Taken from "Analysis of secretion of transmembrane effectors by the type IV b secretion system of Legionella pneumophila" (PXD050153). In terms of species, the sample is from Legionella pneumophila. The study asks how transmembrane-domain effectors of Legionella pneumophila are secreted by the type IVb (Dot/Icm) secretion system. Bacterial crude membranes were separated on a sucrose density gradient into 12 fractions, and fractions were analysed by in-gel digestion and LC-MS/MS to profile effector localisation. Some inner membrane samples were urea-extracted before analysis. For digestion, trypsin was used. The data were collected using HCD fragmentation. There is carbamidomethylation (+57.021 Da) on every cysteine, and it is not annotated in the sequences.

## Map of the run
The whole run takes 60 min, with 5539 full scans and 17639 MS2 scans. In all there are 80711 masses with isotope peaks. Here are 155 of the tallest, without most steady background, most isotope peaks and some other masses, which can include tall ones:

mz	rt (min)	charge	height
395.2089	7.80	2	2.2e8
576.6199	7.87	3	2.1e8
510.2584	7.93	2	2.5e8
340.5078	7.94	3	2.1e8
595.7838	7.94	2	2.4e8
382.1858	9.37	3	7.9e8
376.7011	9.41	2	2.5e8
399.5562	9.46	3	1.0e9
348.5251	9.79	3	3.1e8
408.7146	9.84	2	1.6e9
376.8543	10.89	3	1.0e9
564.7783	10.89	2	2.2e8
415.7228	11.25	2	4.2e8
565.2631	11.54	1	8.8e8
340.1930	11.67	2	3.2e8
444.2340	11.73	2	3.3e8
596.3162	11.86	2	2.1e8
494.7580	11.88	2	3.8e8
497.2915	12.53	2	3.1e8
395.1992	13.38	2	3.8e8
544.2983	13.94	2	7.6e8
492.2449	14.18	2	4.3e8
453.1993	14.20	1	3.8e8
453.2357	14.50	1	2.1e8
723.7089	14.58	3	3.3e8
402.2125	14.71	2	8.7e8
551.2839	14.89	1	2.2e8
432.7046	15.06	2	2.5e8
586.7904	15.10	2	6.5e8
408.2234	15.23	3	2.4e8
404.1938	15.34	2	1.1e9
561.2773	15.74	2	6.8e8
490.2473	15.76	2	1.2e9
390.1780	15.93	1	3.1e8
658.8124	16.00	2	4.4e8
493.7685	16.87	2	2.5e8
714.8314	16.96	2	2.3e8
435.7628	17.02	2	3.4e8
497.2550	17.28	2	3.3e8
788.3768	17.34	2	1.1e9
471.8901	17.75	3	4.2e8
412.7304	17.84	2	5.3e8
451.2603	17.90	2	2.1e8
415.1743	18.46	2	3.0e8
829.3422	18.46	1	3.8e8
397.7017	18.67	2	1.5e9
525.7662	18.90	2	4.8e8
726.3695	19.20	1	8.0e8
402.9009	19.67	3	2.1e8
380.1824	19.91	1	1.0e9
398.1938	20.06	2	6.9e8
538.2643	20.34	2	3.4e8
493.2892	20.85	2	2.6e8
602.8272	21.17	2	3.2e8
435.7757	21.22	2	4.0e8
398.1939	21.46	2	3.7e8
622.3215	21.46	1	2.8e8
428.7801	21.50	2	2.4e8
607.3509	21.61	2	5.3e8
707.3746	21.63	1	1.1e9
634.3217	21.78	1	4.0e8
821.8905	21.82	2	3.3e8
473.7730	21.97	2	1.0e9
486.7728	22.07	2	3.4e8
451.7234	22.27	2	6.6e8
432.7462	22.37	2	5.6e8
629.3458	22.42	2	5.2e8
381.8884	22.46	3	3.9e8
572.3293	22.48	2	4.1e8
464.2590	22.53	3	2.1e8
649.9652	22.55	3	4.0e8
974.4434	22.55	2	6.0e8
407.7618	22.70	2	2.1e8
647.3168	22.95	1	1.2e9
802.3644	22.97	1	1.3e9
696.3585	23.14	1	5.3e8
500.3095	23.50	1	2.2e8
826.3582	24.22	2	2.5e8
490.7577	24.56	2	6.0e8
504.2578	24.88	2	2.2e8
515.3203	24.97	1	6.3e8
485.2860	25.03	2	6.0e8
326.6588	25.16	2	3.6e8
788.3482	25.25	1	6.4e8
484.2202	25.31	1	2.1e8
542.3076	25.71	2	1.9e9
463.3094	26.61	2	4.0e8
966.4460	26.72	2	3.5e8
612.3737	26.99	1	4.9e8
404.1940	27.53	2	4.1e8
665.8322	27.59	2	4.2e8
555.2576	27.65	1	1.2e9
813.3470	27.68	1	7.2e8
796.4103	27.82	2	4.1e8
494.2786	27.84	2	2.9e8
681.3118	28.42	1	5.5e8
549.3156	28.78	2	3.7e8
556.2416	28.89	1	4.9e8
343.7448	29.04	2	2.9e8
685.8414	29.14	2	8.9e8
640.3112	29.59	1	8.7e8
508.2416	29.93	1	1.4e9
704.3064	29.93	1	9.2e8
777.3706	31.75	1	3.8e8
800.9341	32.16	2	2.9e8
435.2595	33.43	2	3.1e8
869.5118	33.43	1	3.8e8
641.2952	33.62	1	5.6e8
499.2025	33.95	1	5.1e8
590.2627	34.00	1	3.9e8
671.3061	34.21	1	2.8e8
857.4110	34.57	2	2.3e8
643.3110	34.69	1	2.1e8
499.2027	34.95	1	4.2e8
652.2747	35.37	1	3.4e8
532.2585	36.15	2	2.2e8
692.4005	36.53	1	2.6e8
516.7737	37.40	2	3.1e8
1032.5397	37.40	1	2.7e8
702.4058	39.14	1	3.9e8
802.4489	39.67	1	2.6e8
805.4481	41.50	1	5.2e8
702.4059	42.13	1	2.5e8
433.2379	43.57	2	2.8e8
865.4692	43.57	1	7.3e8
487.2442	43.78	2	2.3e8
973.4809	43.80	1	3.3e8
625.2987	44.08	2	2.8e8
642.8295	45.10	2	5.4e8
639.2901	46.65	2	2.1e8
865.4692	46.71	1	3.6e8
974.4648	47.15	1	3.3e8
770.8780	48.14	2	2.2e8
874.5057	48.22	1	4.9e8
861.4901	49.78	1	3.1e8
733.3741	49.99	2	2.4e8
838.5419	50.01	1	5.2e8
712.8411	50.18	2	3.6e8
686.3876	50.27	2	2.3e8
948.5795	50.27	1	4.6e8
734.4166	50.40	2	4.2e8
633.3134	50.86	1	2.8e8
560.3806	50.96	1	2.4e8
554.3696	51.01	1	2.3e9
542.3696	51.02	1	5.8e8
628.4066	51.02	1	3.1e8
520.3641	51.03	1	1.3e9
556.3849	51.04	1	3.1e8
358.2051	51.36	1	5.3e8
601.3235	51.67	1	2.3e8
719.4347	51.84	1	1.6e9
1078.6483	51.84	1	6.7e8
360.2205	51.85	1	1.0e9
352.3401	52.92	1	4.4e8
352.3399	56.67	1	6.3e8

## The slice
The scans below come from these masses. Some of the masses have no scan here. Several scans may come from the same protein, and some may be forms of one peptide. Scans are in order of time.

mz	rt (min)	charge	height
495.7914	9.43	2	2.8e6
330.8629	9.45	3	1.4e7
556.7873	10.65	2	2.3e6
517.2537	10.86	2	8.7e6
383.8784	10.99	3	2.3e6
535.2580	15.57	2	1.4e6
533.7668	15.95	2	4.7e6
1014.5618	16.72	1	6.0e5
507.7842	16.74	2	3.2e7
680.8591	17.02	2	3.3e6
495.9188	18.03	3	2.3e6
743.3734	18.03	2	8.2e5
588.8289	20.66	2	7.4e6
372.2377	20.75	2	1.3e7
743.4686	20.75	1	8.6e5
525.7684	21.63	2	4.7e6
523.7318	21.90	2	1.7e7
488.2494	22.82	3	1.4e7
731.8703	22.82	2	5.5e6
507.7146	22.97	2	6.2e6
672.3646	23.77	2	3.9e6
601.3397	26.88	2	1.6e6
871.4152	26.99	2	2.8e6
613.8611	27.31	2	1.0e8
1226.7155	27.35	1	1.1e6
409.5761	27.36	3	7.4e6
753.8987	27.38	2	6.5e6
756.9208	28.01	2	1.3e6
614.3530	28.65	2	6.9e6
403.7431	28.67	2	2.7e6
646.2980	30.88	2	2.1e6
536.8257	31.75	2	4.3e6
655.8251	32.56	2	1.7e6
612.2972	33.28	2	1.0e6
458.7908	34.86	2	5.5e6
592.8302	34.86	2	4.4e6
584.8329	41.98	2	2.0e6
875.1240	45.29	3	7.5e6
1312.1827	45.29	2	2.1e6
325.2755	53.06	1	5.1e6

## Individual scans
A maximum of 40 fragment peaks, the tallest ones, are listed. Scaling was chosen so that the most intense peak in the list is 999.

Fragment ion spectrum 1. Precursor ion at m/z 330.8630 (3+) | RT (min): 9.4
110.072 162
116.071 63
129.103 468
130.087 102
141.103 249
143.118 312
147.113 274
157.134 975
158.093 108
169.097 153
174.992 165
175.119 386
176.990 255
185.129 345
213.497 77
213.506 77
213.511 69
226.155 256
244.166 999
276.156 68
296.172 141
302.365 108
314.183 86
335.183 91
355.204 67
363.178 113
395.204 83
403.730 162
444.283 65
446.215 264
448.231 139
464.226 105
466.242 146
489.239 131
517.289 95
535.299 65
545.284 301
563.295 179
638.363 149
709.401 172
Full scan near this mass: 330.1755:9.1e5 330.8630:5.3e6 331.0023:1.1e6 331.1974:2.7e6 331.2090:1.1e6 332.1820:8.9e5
Leading candidate: LAPAGHTVPK - near certain
Ions assigned:
immonium H 110.072
y1-18 129.103
y1-17 130.087
int AP-28 141.103
y1 147.113
a2 157.134
int AP 169.097
b2 185.129
y2-18 226.155
y2 244.166
y7(2+) 355.204
int PAGH 363.178
int GHTV 395.204
y8(2+) 403.730
y4 444.283
int PAGHT 464.226
int PAGHTV 563.295
y6 638.363
y7 709.401

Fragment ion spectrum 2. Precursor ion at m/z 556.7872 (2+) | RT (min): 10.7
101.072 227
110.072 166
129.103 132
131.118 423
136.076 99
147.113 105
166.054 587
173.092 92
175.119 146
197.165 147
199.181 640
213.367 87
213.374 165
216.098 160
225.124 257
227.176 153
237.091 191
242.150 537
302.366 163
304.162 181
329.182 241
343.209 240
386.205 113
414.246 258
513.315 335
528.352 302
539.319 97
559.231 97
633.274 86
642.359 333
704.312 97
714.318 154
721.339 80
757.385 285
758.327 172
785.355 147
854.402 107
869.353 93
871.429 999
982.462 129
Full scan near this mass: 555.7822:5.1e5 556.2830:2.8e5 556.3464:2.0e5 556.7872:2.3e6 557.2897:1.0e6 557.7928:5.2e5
Leading candidate: no peptide assigned

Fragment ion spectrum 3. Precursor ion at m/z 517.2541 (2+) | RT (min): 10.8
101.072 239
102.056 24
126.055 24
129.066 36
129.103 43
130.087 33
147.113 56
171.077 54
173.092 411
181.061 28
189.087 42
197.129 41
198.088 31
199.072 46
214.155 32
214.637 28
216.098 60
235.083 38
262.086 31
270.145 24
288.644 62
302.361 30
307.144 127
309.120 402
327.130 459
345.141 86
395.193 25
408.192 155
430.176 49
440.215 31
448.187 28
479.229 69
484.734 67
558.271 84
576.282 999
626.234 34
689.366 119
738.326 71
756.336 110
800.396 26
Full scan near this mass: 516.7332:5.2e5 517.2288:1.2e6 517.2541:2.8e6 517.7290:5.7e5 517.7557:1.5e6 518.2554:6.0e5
Leading candidate: ESQLPATCK - near certain
Ions assigned:
immonium Q 101.072
a1 102.056
y1-18 129.103
y1-17 130.087
y1 147.113
int AT 173.092
a2 189.087
int SQ-18 198.088
b2-18 199.072
int SQ 216.098
int TC 262.086
int PAT 270.145
y5(2+) 288.644
y2 307.144
b3-18 327.130
b3 345.141
y3 408.192
int PATC 430.176
b4-18 440.215
y4 479.229
y5-18 558.271
y5 576.282
y6 689.366
y7-17 800.396

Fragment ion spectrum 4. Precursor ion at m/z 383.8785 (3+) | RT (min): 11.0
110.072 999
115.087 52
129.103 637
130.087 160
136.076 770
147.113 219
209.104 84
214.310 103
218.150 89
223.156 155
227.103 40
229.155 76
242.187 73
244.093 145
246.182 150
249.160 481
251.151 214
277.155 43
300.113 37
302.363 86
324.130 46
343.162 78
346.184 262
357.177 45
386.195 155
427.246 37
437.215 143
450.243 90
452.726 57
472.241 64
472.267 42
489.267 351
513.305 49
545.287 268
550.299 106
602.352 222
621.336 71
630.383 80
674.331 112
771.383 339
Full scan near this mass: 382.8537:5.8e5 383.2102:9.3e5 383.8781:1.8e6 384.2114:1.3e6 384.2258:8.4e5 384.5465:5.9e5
Leading candidate: HLKPECRPL - near certain
Ions assigned:
immonium H 110.072
a2 223.156
y2 229.155
b2 251.151
y6(2+) 386.195
y7(2+) 450.243
b7-17(2+) 452.726
y4 545.287
y5 674.331
y6 771.383

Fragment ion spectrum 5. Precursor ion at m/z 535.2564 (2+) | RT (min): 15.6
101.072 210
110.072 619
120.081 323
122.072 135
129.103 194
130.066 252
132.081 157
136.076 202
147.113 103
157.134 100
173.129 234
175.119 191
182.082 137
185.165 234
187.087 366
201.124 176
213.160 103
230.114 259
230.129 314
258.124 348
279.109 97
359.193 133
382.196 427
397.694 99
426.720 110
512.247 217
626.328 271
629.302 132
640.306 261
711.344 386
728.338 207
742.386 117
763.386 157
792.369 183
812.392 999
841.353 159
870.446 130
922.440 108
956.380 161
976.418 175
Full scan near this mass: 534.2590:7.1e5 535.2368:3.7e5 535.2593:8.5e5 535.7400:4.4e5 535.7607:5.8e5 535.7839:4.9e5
Leading candidate: AWTAQSSYR - near certain
Ions assigned:
immonium Q 101.072
immonium Y 136.076
y1 175.119
a2 230.129
b2 258.124
y7-18(2+) 397.694
y4 512.247
y5 640.306
y6 711.344
y7 812.392

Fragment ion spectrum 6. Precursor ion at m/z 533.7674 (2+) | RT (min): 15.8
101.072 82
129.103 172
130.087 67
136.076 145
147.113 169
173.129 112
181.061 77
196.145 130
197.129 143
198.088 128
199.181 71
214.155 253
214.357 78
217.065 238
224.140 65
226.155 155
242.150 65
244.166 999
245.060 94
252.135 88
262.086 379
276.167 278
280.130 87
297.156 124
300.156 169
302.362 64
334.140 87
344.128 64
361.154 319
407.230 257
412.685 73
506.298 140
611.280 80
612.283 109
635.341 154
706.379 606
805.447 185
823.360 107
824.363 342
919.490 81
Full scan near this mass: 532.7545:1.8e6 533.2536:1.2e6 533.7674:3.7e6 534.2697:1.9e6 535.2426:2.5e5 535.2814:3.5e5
Leading candidate: M[+15.9949]NVAEVYPK - near certain
Ions assigned:
y1-18 129.103
y1-17 130.087
immonium Y 136.076
y1 147.113
b2-64 198.088
y2-18 226.155
y2 244.166
b2-17 245.060
b2 262.086
b3-64 297.156
int VAE 300.156
b3-17 344.128
b3 361.154
y3 407.230
y4 506.298
y5 635.341
y6 706.379
y7 805.447
b7 823.360
y8 919.490

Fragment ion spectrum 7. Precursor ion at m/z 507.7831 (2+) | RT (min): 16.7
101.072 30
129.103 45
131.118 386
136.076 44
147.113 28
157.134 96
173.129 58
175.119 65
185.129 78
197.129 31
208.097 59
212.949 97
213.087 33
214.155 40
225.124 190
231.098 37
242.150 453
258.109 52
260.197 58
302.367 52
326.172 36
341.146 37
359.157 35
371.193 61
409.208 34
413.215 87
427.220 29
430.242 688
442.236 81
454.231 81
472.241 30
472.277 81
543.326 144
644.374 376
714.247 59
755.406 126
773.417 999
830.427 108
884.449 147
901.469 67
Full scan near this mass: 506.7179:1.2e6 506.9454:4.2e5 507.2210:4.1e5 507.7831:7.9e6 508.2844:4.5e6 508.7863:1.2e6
Leading candidate: LQETIPTGR - near certain
Ions assigned:
immonium Q 101.072
y1 175.119
int ET-18 213.087
a2 214.155
b2-17 225.124
int ET 231.098
b2 242.150
int QE 258.109
int QET-18 341.146
int QET 359.157
b3 371.193
y4-17 413.215
y4 430.242
y8-18(2+) 442.236
b4-18 454.231
b4 472.241
y5 543.326
y6 644.374
y7-18 755.406
y7 773.417
y8-17 884.449
y8 901.469

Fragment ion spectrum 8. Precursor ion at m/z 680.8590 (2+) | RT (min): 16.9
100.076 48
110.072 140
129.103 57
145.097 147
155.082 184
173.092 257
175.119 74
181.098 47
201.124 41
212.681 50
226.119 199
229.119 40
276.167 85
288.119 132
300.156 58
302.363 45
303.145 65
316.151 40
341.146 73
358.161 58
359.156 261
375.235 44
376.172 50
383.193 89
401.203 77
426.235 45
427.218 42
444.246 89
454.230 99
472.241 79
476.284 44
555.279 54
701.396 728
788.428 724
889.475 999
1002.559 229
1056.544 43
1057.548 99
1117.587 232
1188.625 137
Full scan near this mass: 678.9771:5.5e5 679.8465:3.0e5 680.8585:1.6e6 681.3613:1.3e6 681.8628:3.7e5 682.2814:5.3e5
Leading candidate: ATADLTSPQTVTR - near certain
Ions assigned:
a2 145.097
b2-18 155.082
b2 173.092
y1 175.119
int TV 201.124
b3-18 226.119
int DL 229.119
y2 276.167
int TAD 288.119
int ADL 300.156
b4-18 341.146
b4 359.156
y3 375.235
int TADL 401.203
int PQTV 426.235
a5 444.246
b5-18 454.230
b5 472.241
y4 476.284
b6-18 555.279
y6 701.396
y7 788.428
y8 889.475
y9 1002.559
y10 1117.587
y11 1188.625

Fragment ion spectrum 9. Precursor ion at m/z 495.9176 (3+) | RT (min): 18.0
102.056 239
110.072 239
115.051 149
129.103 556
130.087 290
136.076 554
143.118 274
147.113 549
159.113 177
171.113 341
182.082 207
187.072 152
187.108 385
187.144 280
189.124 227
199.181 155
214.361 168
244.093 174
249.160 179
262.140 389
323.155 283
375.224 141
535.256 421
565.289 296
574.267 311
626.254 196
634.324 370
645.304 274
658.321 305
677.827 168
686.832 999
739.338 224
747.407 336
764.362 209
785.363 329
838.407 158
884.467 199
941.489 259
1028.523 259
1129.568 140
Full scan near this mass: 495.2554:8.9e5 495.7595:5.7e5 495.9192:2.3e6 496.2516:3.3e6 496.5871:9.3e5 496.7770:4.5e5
Leading candidate: IGGETSGHIVCLDK - near certain
Ions assigned:
immonium E 102.056
immonium H 110.072
int GG 115.051
y1-18 129.103
y1-17 130.087
a2 143.118
y1 147.113
b2 171.113
int GE 187.072
int GGE 244.093
y2 262.140
y3 375.224
y4 535.256
y10(2+) 565.289
y5 634.324
y12(2+) 658.321
y13-18(2+) 677.827
y13(2+) 686.832
b8 739.338
y6 747.407
y7 884.467
y8 941.489
y9 1028.523
y10 1129.568

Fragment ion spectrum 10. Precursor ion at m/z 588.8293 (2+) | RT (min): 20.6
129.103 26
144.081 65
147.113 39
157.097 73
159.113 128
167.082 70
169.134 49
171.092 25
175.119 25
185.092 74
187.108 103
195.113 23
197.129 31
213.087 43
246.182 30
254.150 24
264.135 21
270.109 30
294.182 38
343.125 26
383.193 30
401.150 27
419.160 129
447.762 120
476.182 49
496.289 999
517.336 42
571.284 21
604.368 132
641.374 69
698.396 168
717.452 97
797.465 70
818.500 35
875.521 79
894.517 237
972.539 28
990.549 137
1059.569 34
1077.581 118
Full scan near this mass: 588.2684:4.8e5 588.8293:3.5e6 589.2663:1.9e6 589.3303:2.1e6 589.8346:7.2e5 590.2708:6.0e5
Leading candidate: VSN[+0.9840]GTLSGTIVK - near certain
Ions assigned:
y1-18 129.103
y1 147.113
a2 159.113
b2 187.108
y2 246.182
y5 517.336
y6 604.368
y7 717.452
y8 818.500
y9 875.521
y10-18 972.539
y10 990.549
y11-18 1059.569
y11 1077.581

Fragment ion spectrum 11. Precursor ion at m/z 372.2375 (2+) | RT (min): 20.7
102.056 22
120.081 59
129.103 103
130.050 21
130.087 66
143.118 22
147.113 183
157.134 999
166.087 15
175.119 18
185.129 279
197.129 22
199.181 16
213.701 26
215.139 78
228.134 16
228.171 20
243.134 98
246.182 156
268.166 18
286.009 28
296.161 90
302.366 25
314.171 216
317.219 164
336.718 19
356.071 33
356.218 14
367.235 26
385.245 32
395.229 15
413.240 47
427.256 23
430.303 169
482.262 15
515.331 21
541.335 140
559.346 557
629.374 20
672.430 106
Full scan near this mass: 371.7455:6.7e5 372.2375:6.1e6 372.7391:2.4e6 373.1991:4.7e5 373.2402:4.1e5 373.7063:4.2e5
Leading candidate: ALEIAVK - near certain
Ions assigned:
immonium E 102.056
y1-18 129.103
y1-17 130.087
y1 147.113
a2 157.134
b2 185.129
int LE-28 215.139
y2-18 228.171
int LE 243.134
y2 246.182
b3-18 296.161
b3 314.171
y3 317.219
y6(2+) 336.718
int LEI 356.218
int EIAV 413.240
b4 427.256
y4 430.303
y5-18 541.335
y5 559.346
y6 672.430

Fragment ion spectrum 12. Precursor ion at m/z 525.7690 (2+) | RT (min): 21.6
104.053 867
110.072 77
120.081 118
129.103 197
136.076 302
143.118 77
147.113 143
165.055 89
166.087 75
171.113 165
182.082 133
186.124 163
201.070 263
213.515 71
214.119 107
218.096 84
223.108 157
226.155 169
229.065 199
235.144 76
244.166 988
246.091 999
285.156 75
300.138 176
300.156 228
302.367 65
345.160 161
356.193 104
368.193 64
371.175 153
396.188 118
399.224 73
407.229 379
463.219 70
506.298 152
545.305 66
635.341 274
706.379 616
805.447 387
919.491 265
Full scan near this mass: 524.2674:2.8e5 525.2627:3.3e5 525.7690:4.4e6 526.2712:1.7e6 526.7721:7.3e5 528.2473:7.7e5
Against scan 6, this peptide measures about 16.00 Da lighter. Shared peaks include that scan's y1, y2, y3, y4, y5, y6, y7 and y8. Shifted by that mass: that scan's b2 to 246.091, b3 to 345.160.
Leading candidate: MNVAEVYPK - near certain
Ions assigned:
immonium M 104.053
y1-18 129.103
immonium Y 136.076
int VA-28 143.118
y1 147.113
int VA 171.113
int NV-28 186.124
int NV 214.119
a2 218.096
y2-18 226.155
b2-17 229.065
y2 244.166
b2 246.091
int NVA 285.156
int VAE 300.156
b3 345.160
int VAEV 399.224
y3 407.229
int AEVY 463.219
y4 506.298
y5 635.341
y6 706.379
y7 805.447
y8 919.491

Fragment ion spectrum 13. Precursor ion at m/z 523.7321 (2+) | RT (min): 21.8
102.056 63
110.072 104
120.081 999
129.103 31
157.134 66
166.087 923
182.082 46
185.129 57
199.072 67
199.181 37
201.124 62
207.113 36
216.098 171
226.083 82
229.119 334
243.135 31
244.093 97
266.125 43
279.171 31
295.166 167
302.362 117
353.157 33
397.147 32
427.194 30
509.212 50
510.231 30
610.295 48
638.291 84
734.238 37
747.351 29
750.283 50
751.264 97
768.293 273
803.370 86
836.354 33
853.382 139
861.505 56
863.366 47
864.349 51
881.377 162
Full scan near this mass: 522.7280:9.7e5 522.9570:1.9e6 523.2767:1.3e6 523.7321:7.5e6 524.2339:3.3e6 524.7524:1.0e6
Leading candidate: NEGAHSDGLF - likely
Ions assigned:
immonium E 102.056
immonium H 110.072
immonium F 120.081
y1 166.087
a2 216.098
b2-18 226.083
b2 244.093
int GAH 266.125
y2 279.171
int GAHS 353.157
int HSDG 397.147
b5 509.212
b8-18 750.283
b8-17 751.264
b8 768.293
y8 803.370
a9 853.382
b9-18 863.366
b9-17 864.349
b9 881.377

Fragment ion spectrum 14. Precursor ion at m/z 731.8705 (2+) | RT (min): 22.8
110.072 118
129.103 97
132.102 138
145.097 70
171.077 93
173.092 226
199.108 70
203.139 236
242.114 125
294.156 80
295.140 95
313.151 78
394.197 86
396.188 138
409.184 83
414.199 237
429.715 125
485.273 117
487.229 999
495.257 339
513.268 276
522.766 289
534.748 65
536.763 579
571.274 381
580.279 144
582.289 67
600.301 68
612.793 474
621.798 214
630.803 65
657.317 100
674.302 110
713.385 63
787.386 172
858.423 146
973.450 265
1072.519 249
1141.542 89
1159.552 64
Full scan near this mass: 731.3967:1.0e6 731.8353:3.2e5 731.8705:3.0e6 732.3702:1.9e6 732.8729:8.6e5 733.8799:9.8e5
Leading candidate: GVHENHLADVSTAL - near certain
Ions assigned:
immonium H 110.072
a2 129.103
y1 132.102
int TA-28 145.097
int TA 173.092
y2 203.139
b3 294.156
b7(2+) 394.197
b8(2+) 429.715
b9(2+) 487.229
b10(2+) 536.763
b11-18(2+) 571.274
b11(2+) 580.279
b12-18(2+) 621.798
b12(2+) 630.803
b13-18(2+) 657.317
b6 674.302
b7 787.386
b8 858.423
b9 973.450
b10 1072.519
b11-18 1141.542
b11 1159.552

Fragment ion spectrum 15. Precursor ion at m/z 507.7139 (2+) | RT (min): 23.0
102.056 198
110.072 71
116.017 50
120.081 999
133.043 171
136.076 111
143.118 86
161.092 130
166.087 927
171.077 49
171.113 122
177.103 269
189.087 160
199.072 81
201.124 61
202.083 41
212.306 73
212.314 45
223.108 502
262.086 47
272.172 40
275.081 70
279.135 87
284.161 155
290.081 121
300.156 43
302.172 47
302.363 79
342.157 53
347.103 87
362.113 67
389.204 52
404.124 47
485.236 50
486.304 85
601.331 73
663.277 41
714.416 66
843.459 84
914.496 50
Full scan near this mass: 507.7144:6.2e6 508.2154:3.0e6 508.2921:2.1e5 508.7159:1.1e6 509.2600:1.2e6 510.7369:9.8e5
Leading candidate: TSISNCEGF - likely; alternatively TSLSNCEGF - long shot
The I/L forms fit the peaks equally well.
Ions assigned (first sequence):
immonium E 102.056
immonium F 120.081
immonium C(cam) 133.043
a2 161.092
y1 166.087
b2-18 171.077
b2 189.087
int SI 201.124
int SN 202.083
y2 223.108
int CE-28 262.086
int NC 275.081
b3-18 284.161
int CE 290.081
b3 302.172
int CEG 347.103
int SNC 362.113
b4 389.204
int NCE 404.124
b5-18 485.236
b6 663.277

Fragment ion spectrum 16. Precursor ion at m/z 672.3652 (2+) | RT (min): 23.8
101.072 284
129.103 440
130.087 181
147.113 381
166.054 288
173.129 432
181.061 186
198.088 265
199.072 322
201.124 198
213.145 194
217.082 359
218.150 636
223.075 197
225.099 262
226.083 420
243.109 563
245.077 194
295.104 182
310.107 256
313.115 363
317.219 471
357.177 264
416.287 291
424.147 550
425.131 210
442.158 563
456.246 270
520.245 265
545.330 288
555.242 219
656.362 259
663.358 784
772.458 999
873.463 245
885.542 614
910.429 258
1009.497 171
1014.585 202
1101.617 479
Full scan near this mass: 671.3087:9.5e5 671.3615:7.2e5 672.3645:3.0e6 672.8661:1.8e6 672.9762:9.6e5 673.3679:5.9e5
Leading candidate: QNSELVQEVVAK - near certain
Ions assigned:
a1 101.072
y1-18 129.103
y1-17 130.087
y1 147.113
int SE-18 199.072
y2-17 201.124
int SE 217.082
y2 218.150
b2-18 225.099
b2-17 226.083
b2 243.109
b3-17 313.115
y3 317.219
int VQE 357.177
y4 416.287
b4-17 442.158
int VQEV 456.246
y5 545.330
b5-17 555.242
y6-17 656.362
precursor-18(2+) 663.358
y7 772.458
y8 885.542
b8-18 910.429
b9-18 1009.497
y9 1014.585
y10 1101.617

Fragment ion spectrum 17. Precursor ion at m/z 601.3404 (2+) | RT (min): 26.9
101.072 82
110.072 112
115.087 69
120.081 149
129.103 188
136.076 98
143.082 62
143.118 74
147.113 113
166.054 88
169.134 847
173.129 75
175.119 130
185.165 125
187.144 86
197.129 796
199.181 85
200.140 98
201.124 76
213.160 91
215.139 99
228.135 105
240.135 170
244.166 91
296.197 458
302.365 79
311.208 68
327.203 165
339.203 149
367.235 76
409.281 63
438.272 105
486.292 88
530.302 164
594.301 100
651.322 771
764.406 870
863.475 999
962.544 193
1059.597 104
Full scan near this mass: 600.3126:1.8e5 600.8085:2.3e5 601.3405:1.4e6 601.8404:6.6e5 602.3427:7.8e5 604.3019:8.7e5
Leading candidate: AAPVVIGNASFR - near certain
Ions assigned:
a2 115.087
immonium F 120.081
b2 143.082
int PV-28 169.134
y1 175.119
int VI-28 185.165
int PV 197.129
int VI 213.160
b3 240.135
int PVV 296.197
a4 311.208
b4 339.203
int APVV 367.235
int PVVI 409.281
b5 438.272
y10(2+) 530.302
y5 594.301
y6 651.322
y7 764.406
y8 863.475
y9 962.544
y10 1059.597

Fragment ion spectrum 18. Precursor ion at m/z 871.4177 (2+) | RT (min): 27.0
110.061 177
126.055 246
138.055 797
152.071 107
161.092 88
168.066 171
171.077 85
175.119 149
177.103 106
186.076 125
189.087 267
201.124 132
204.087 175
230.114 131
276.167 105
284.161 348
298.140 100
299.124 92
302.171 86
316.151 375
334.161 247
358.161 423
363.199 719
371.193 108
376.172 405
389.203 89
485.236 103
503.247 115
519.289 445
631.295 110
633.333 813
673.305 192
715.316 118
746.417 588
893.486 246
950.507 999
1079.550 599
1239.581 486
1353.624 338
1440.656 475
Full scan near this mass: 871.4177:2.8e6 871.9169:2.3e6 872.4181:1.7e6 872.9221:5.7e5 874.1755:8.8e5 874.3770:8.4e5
Leading candidate: TSISNCEGFINGVSTR - near certain
Ions assigned:
a2 161.092
b2-18 171.077
y1 175.119
b2 189.087
int SI 201.124
y2 276.167
b3-18 284.161
b3 302.171
y3 363.199
b4-18 371.193
b4 389.203
b5-18 485.236
b5 503.247
y5 519.289
y6 633.333
y7 746.417
y8 893.486
y9 950.507
y10 1079.550
y11 1239.581
y12 1353.624
y13 1440.656

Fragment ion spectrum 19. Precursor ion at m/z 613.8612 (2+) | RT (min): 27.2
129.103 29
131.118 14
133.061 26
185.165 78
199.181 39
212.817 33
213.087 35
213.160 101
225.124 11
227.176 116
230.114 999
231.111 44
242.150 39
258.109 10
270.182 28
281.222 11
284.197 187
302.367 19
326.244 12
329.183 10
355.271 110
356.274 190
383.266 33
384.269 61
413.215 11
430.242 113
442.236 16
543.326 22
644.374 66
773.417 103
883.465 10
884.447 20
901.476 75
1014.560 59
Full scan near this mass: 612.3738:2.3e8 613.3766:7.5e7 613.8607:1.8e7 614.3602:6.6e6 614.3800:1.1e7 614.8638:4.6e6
Relative to scan 7, the neutral mass is about 212.16 Da heavier. Shared peaks include that scan's y4, y5, y6, y7 and y8.
Leading candidate: VLLQETIPTGR - near certain
Ions assigned:
a2 185.165
b2 213.160
b3 326.244
y4-17 413.215
y4 430.242
y8-18(2+) 442.236
y5 543.326
y6 644.374
y7 773.417
y8-18 883.465
y8-17 884.447
y8 901.476
y9 1014.560

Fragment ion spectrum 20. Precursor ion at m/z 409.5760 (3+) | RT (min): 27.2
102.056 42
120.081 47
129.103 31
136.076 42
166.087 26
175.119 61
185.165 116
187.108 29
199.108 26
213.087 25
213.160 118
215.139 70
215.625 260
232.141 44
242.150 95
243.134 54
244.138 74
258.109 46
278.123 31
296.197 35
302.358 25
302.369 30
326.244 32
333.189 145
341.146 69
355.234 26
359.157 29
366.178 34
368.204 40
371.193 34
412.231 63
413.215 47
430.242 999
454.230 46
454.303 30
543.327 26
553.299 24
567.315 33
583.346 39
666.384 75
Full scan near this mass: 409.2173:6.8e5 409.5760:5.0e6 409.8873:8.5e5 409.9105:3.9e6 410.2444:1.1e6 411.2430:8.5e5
Same neutral mass as scan 19, at another charge and at about the same time. The peaks in common include that scan's b2, b3, y4 and y5.
Leading candidate: VLLQETIPTGR - near certain
Ions assigned:
immonium E 102.056
y1 175.119
a2 185.165
int PT 199.108
b2 213.160
int TI 215.139
y4(2+) 215.625
y2 232.141
int LQ 242.150
int QE 258.109
b3 326.244
y3 333.189
int QET-18 341.146
int LLQ 355.234
int QET 359.157
int LQE 371.193
y4-18 412.231
y4-17 413.215
y4 430.242
b4 454.303
y5 543.327
b5 583.346
b6-18 666.384

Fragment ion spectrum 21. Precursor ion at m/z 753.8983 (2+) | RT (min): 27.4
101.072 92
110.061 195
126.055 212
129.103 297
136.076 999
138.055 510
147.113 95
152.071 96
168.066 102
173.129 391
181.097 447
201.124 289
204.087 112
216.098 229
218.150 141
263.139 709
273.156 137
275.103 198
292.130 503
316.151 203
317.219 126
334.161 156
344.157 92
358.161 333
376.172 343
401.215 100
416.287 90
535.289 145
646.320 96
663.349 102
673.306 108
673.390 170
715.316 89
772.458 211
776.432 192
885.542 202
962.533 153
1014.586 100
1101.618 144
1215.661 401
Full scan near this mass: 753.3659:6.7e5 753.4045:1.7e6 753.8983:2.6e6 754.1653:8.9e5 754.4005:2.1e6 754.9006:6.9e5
Compared with scan 16, this peptide measures about 163.07 Da heavier. Recurring here: that scan's y1, y2, y3, y4, y7, y8, y9 and y10.
Leading candidate: YQNSELVQEVVAK - near certain
Ions assigned:
immonium Q 101.072
y1-18 129.103
immonium Y 136.076
y1 147.113
y2-17 201.124
y2 218.150
b2-17 275.103
b2 292.130
y3 317.219
y4 416.287
y6 673.390
y7 772.458
y8 885.542
y9 1014.586
y10 1101.618
y11 1215.661

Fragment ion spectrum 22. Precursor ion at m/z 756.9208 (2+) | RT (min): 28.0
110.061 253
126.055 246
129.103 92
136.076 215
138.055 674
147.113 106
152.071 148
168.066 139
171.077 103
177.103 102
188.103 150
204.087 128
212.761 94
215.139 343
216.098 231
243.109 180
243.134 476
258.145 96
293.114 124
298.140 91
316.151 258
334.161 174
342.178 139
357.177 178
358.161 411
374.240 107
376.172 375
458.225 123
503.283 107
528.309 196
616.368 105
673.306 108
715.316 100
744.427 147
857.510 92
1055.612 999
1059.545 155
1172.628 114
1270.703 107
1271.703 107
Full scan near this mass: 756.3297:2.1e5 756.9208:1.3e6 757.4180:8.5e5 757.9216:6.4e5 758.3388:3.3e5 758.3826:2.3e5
Leading candidate: LENTPTIQLEVQK - near certain
Ions assigned:
y1-18 129.103
y1 147.113
a2 215.139
b2 243.134
y2-17 258.145
b3 357.177
y3 374.240
b4 458.225
y4 503.283
y9(2+) 528.309
y5 616.368
y6 744.427
y7 857.510
y9 1055.612
y11 1270.703
Probably co-isolated: NQVIGVATGDVGIDR, charge 2, m/z 757.41; its peaks: b2 243.109, b3 342.178, y11 1059.545, y12 1172.628, y13 1271.703

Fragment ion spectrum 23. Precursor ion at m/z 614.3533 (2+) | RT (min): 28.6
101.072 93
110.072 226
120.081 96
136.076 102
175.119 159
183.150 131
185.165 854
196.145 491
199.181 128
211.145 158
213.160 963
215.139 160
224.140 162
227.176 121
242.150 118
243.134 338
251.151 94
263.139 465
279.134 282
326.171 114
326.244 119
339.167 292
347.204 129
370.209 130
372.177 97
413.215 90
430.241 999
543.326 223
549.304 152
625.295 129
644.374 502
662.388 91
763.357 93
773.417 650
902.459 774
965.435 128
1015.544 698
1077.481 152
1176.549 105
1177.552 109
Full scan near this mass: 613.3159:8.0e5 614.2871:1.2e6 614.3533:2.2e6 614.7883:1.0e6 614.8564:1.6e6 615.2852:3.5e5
Compared with scan 19, the neutral mass is about 0.98 Da heavier. The peaks in common include that scan's b2, b3, y4, y5, y6 and y7. Shifted by that mass: that scan's y8 to 902.459, y9 to 1015.544.
Leading candidate: VLLQ[+0.9840]ETIPTGR - near certain
Ions assigned:
y1 175.119
int IP-28 183.150
a2 185.165
int LL-28 199.181
int IP 211.145
b2 213.160
int TI 215.139
int LL 227.176
int LQ[+0.9840] 243.134
b3 326.244
int LQ[+0.9840]E 372.177
y4-17 413.215
y4 430.241
y5 543.326
y6 644.374
y7 773.417
y8 902.459
y9 1015.544

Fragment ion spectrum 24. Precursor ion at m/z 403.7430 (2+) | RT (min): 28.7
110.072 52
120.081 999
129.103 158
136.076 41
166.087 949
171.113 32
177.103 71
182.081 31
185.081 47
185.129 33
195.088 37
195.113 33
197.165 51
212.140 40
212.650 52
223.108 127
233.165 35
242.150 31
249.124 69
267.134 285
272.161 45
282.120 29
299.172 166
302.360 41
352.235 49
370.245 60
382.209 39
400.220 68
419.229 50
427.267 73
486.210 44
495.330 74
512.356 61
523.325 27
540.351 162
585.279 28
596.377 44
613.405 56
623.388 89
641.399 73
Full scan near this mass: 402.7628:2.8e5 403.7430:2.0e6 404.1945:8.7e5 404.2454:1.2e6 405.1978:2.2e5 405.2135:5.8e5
Leading candidate: KIQGLTF - very likely
Ions assigned:
immonium F 120.081
y1 166.087
int GL 171.113
int IQ 242.150
y2-18 249.124
y2 267.134
int GLT 272.161
int IQG 299.172
b3-18 352.235
b3 370.245
int QGLT 400.220
y4-18 419.229
b4 427.267
a5 512.356
b5-17 523.325
b5 540.351
a6 613.405
b6-18 623.388
b6 641.399

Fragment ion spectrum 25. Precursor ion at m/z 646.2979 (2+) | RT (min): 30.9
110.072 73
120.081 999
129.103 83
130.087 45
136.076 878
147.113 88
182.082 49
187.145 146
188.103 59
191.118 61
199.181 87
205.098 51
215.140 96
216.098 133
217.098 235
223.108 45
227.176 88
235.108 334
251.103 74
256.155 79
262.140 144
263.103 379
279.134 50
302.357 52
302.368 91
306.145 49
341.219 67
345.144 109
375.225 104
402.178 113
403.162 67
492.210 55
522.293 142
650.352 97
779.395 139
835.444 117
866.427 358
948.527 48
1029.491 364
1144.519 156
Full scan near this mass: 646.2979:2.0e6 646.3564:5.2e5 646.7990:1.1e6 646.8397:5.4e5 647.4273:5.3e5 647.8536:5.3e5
Leading candidate: FDYSEQFLDK - near certain
Ions assigned:
immonium F 120.081
y1-18 129.103
y1-17 130.087
immonium Y 136.076
y1 147.113
int YS-28 223.108
a2 235.108
int YS 251.103
y2 262.140
b2 263.103
y3 375.225
int SEQF 492.210
y4 522.293
y5 650.352
y6 779.395
y7 866.427
y8 1029.491
y9 1144.519

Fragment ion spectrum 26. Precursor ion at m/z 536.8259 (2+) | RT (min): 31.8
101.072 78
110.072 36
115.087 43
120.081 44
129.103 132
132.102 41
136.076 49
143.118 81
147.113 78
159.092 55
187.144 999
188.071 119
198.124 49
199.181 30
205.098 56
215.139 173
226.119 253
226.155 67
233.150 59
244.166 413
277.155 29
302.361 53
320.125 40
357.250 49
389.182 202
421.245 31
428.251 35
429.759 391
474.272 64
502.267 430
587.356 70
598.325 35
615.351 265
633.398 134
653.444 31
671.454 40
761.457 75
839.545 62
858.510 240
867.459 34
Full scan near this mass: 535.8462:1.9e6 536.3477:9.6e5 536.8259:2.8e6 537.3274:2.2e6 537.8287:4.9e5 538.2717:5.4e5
Leading candidate: TLPQYLIPK - very likely
Ions assigned:
immonium Q 101.072
y1-18 129.103
immonium Y 136.076
y1 147.113
a2 187.144
int PQ-28 198.124
b2 215.139
int PQ 226.119
y2-18 226.155
y2 244.166
int YL 277.155
y3 357.250
int PQY 389.182
y7-17(2+) 421.245
y7(2+) 429.759
int LPQY 502.267
int PQYLI 615.351
y5 633.398
y6 761.457
y7 858.510

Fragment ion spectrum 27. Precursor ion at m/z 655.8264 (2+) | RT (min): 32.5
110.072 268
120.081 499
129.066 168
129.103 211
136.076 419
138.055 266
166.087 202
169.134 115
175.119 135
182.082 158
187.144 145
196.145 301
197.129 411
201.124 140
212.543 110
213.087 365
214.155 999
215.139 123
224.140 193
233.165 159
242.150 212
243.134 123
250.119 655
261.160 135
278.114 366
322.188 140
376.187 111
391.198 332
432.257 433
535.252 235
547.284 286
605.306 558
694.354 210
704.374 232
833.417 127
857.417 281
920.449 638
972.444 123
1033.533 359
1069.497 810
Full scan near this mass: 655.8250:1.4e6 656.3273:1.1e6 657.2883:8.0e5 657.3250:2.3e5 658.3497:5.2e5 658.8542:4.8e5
Leading candidate: NYLSEVPADRF - near certain
Ions assigned:
immonium F 120.081
immonium Y 136.076
y1 166.087
int VP-28 169.134
int VP 197.129
int LS 201.124
a2 250.119
b2 278.114
y2 322.188
b3 391.198
y5 605.306
y6 704.374
y7 833.417
y8 920.449
y9 1033.533

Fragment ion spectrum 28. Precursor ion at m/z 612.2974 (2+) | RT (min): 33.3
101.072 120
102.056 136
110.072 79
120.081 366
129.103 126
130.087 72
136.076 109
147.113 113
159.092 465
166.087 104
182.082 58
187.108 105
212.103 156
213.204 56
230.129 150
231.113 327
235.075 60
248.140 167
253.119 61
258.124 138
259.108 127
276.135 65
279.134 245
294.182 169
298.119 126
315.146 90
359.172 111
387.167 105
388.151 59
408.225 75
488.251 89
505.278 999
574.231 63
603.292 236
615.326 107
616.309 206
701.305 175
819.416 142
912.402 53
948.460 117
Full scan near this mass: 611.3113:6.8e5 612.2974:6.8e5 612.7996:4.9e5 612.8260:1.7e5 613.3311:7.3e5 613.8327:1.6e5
Leading candidate: QFEWQPNFK - near certain
Ions assigned:
a1 101.072
immonium E 102.056
immonium F 120.081
y1-18 129.103
y1-17 130.087
y1 147.113
immonium W 159.092
int PN 212.103
a2 248.140
b2-18 258.124
b2-17 259.108
b2 276.135
y2 294.182
int WQ 315.146
int PNF 359.172
b3-18 387.167
b3-17 388.151
y3 408.225
y4-17 488.251
y4 505.278
b4-17 574.231
precursor-18(2+) 603.292
y5-17 616.309
b5-18 701.305
y6 819.416
b7-18 912.402
y7 948.460

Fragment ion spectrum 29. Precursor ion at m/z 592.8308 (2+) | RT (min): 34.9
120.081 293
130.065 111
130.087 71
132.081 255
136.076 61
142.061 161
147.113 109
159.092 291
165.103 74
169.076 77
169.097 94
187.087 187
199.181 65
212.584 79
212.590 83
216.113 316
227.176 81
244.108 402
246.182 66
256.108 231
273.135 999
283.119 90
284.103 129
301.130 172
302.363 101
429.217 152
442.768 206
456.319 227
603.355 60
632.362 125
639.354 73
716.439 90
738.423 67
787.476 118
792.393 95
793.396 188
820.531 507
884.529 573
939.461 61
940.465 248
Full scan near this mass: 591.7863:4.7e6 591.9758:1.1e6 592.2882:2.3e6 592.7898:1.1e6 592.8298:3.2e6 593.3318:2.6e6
Leading candidate: NWPAIM[+15.9949]PIVK - near certain
Ions assigned:
y1-17 130.087
y1 147.113
immonium W 159.092
int PA 169.097
y2 246.182
a2 273.135
b2-18 283.119
b2-17 284.103
b2 301.130
int PAIM[+15.9949] 429.217
y8(2+) 442.768
y4 456.319
y5 603.355
int PAIM[+15.9949]PI 639.354
y6 716.439
y7 787.476
y8-64 820.531
y8 884.529

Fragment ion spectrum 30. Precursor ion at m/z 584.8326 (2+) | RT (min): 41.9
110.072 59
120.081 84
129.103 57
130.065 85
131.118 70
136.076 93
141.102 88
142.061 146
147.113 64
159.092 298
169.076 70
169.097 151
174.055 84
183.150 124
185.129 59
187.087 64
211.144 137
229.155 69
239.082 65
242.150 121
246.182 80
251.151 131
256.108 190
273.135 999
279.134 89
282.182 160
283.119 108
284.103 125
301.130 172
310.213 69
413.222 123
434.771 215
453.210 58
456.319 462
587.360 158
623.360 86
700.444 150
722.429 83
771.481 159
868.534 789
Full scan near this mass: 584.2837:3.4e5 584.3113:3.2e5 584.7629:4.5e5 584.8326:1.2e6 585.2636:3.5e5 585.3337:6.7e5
Compared with scan 29, this peptide measures about 16.00 Da lighter. Recurring here: that scan's b2, y1, y2 and y4. Moved by the same mass, divided by the ion's charge: that scan's y5 to 587.360, y6 to 700.444, y7 to 771.481, y8 to 868.534, y8(2+) to 434.771.
Leading candidate: NWPAIMPIVK - near certain
Ions assigned:
y1-18 129.103
int PA-28 141.102
y1 147.113
immonium W 159.092
int PA 169.097
int PI-28 183.150
int AI 185.129
int PI 211.144
y2-17 229.155
y2 246.182
a2 273.135
int PAI 282.182
b2-18 283.119
b2-17 284.103
b2 301.130
int PIV 310.213
int PAIM 413.222
y8(2+) 434.771
y4 456.319
y5 587.360
int PAIMPI 623.360
y6 700.444
y7 771.481
y8 868.534

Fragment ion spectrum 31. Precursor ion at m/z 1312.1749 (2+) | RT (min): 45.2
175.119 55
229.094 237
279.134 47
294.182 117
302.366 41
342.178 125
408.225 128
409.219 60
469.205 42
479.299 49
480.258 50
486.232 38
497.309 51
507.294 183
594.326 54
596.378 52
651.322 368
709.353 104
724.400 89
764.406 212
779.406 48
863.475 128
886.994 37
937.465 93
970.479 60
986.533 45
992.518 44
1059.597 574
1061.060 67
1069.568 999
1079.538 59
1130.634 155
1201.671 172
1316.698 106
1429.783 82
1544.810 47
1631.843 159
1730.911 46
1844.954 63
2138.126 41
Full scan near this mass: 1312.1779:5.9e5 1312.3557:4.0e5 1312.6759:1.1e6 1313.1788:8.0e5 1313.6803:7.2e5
Relative to scan 17, this peptide measures about 1421.67 Da heavier. The peaks in common include that scan's y1, y6, y7, y8 and y10.
Leading candidate: NNIGSPPVNVSDLDAAPVVIGNASFR - very likely
Ions assigned:
y1 175.119
b2 229.094
int PPV 294.182
b3 342.178
int PPVN 408.225
y3 409.219
b5-17 469.205
y4 480.258
b5 486.232
int PPVNV 507.294
int PPVNVS 594.326
y6 651.322
y7 764.406
b8 779.406
y8 863.475
b10 992.518
y10 1059.597
y21-17(2+) 1061.060
y21(2+) 1069.568
y11 1130.634
y12 1201.671
y13 1316.698
y14 1429.783
y15 1544.810
y16 1631.843
y17 1730.911
y18 1844.954
y21 2138.126

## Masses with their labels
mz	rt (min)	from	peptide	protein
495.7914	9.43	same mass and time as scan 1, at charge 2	LAPAGHTVPK	Fe-S protein (A0AAN5PL69)
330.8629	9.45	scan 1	LAPAGHTVPK	Fe-S protein (A0AAN5PL69)
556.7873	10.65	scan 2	unknown	-
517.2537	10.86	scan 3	ESQLPATCK	DUF4189 domain-containing protein (A0A130WTZ6)
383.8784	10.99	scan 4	HLKPECRPL	psd
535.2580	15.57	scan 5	AWTAQSSYR	DUF4189 domain-containing protein (A0A130WTZ6)
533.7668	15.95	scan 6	M[+15.9949]NVAEVYPK	acpP
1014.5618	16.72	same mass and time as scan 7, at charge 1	LQETIPTGR	Fe-S protein (A0AAN5PL69)
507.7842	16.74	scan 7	LQETIPTGR	Fe-S protein (A0AAN5PL69)
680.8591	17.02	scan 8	ATADLTSPQTVTR	Secreted protein (A0AAN5PEQ3)
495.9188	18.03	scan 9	IGGETSGHIVCLDK	glmM
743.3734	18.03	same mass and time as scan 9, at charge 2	IGGETSGHIVCLDK	glmM
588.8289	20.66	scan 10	VSN[+0.9840]GTLSGTIVK	DUF2147 domain-containing protein (A0A129G507)
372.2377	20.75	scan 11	ALEIAVK	dotM
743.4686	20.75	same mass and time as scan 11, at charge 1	ALEIAVK	dotM
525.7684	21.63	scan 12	MNVAEVYPK	acpP
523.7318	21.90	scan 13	NEGAHSDGLF (uncertain)	DUF4189 domain-containing protein (A0A130WTZ6), if the peptide is right
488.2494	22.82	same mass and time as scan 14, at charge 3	GVHENHLADVSTAL	Fe-S protein (A0AAN5PL69)
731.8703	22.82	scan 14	GVHENHLADVSTAL	Fe-S protein (A0AAN5PL69)
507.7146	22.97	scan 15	TSISNCEGF (I or L uncertain)	DUF4189 domain-containing protein (A0A130WTZ6)
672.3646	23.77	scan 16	QNSELVQEVVAK	dotM
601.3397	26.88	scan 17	AAPVVIGNASFR	Fe-S protein (A0AAN5PL69)
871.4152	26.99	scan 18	TSISNCEGFINGVSTR	DUF4189 domain-containing protein (A0A130WTZ6)
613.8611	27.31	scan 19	VLLQETIPTGR	Fe-S protein (A0AAN5PL69)
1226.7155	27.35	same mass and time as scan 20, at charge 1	VLLQETIPTGR	Fe-S protein (A0AAN5PL69)
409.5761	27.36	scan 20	VLLQETIPTGR	Fe-S protein (A0AAN5PL69)
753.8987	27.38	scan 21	YQNSELVQEVVAK	dotM
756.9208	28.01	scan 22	LENTPTIQLEVQK	Secreted protein (A0AAN5PEQ3)
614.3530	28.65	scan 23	VLLQ[+0.9840]ETIPTGR	Fe-S protein (A0AAN5PL69)
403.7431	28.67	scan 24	KIQGLTF	DUF2147 domain-containing protein (A0A129G507)
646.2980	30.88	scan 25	FDYSEQFLDK	psd
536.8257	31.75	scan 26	TLPQYLIPK	psd
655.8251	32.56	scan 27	NYLSEVPADRF	acpP
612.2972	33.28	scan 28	QFEWQPNFK	Secreted protein (A0AAN5PEQ3)
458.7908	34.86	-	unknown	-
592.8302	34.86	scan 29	NWPAIM[+15.9949]PIVK	dotM
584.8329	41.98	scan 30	NWPAIMPIVK	dotM
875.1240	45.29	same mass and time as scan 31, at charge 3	NNIGSPPVNVSDLDAAPVVIGNASFR	Fe-S protein (A0AAN5PL69)
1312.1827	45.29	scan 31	NNIGSPPVNVSDLDAAPVVIGNASFR	Fe-S protein (A0AAN5PL69)
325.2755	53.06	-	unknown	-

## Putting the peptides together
- Scans 1, 7, 14, 17, 19, 20, 23 and 31: 6 peptides of Fe-S protein (JBJ86_12340, A0AAN5PL69). These scans cover residues 37-46, 108-121, 139-149 and 263-288 of its 333 residues.
- Scans 3, 5, 15 and 18: 4 peptides of DUF4189 domain-containing protein (JBK99_05895, A0A130WTZ6). These scans cover residues 42-50 and 64-88 of its 157 residues. Scan 13 may belong here too.
- Scans 4, 25 and 26: 3 peptides of Phosphatidylserine decarboxylase proenzyme (psd, Q5ZRA9). These scans cover residues 8-16, 71-79 and 225-234 of its 283 residues.
- Scans 6, 12 and 27: 2 peptides of Acyl carrier protein (acpP, A0A378KCA2). These scans cover residues 1-9 and 91-101 of its 137 residues.
- Scans 8, 22 and 28: 3 peptides of Secreted protein (JBJ86_02730, A0AAN5PEQ3). These scans cover residues 59-71, 134-142 and 163-175 of its 304 residues.
- Scans 10 and 24: 2 peptides of DUF2147 domain-containing protein (JBJ86_09420, A0A129G507). These scans cover residues 49-60 and 82-88 of its 144 residues.
- Scans 11, 16, 21, 29 and 30: 4 peptides of Type 4 apparatus protein DotM (dotM, Q5ZYC7). These scans cover residues 137-146, 268-280 and 360-366 of its 380 residues.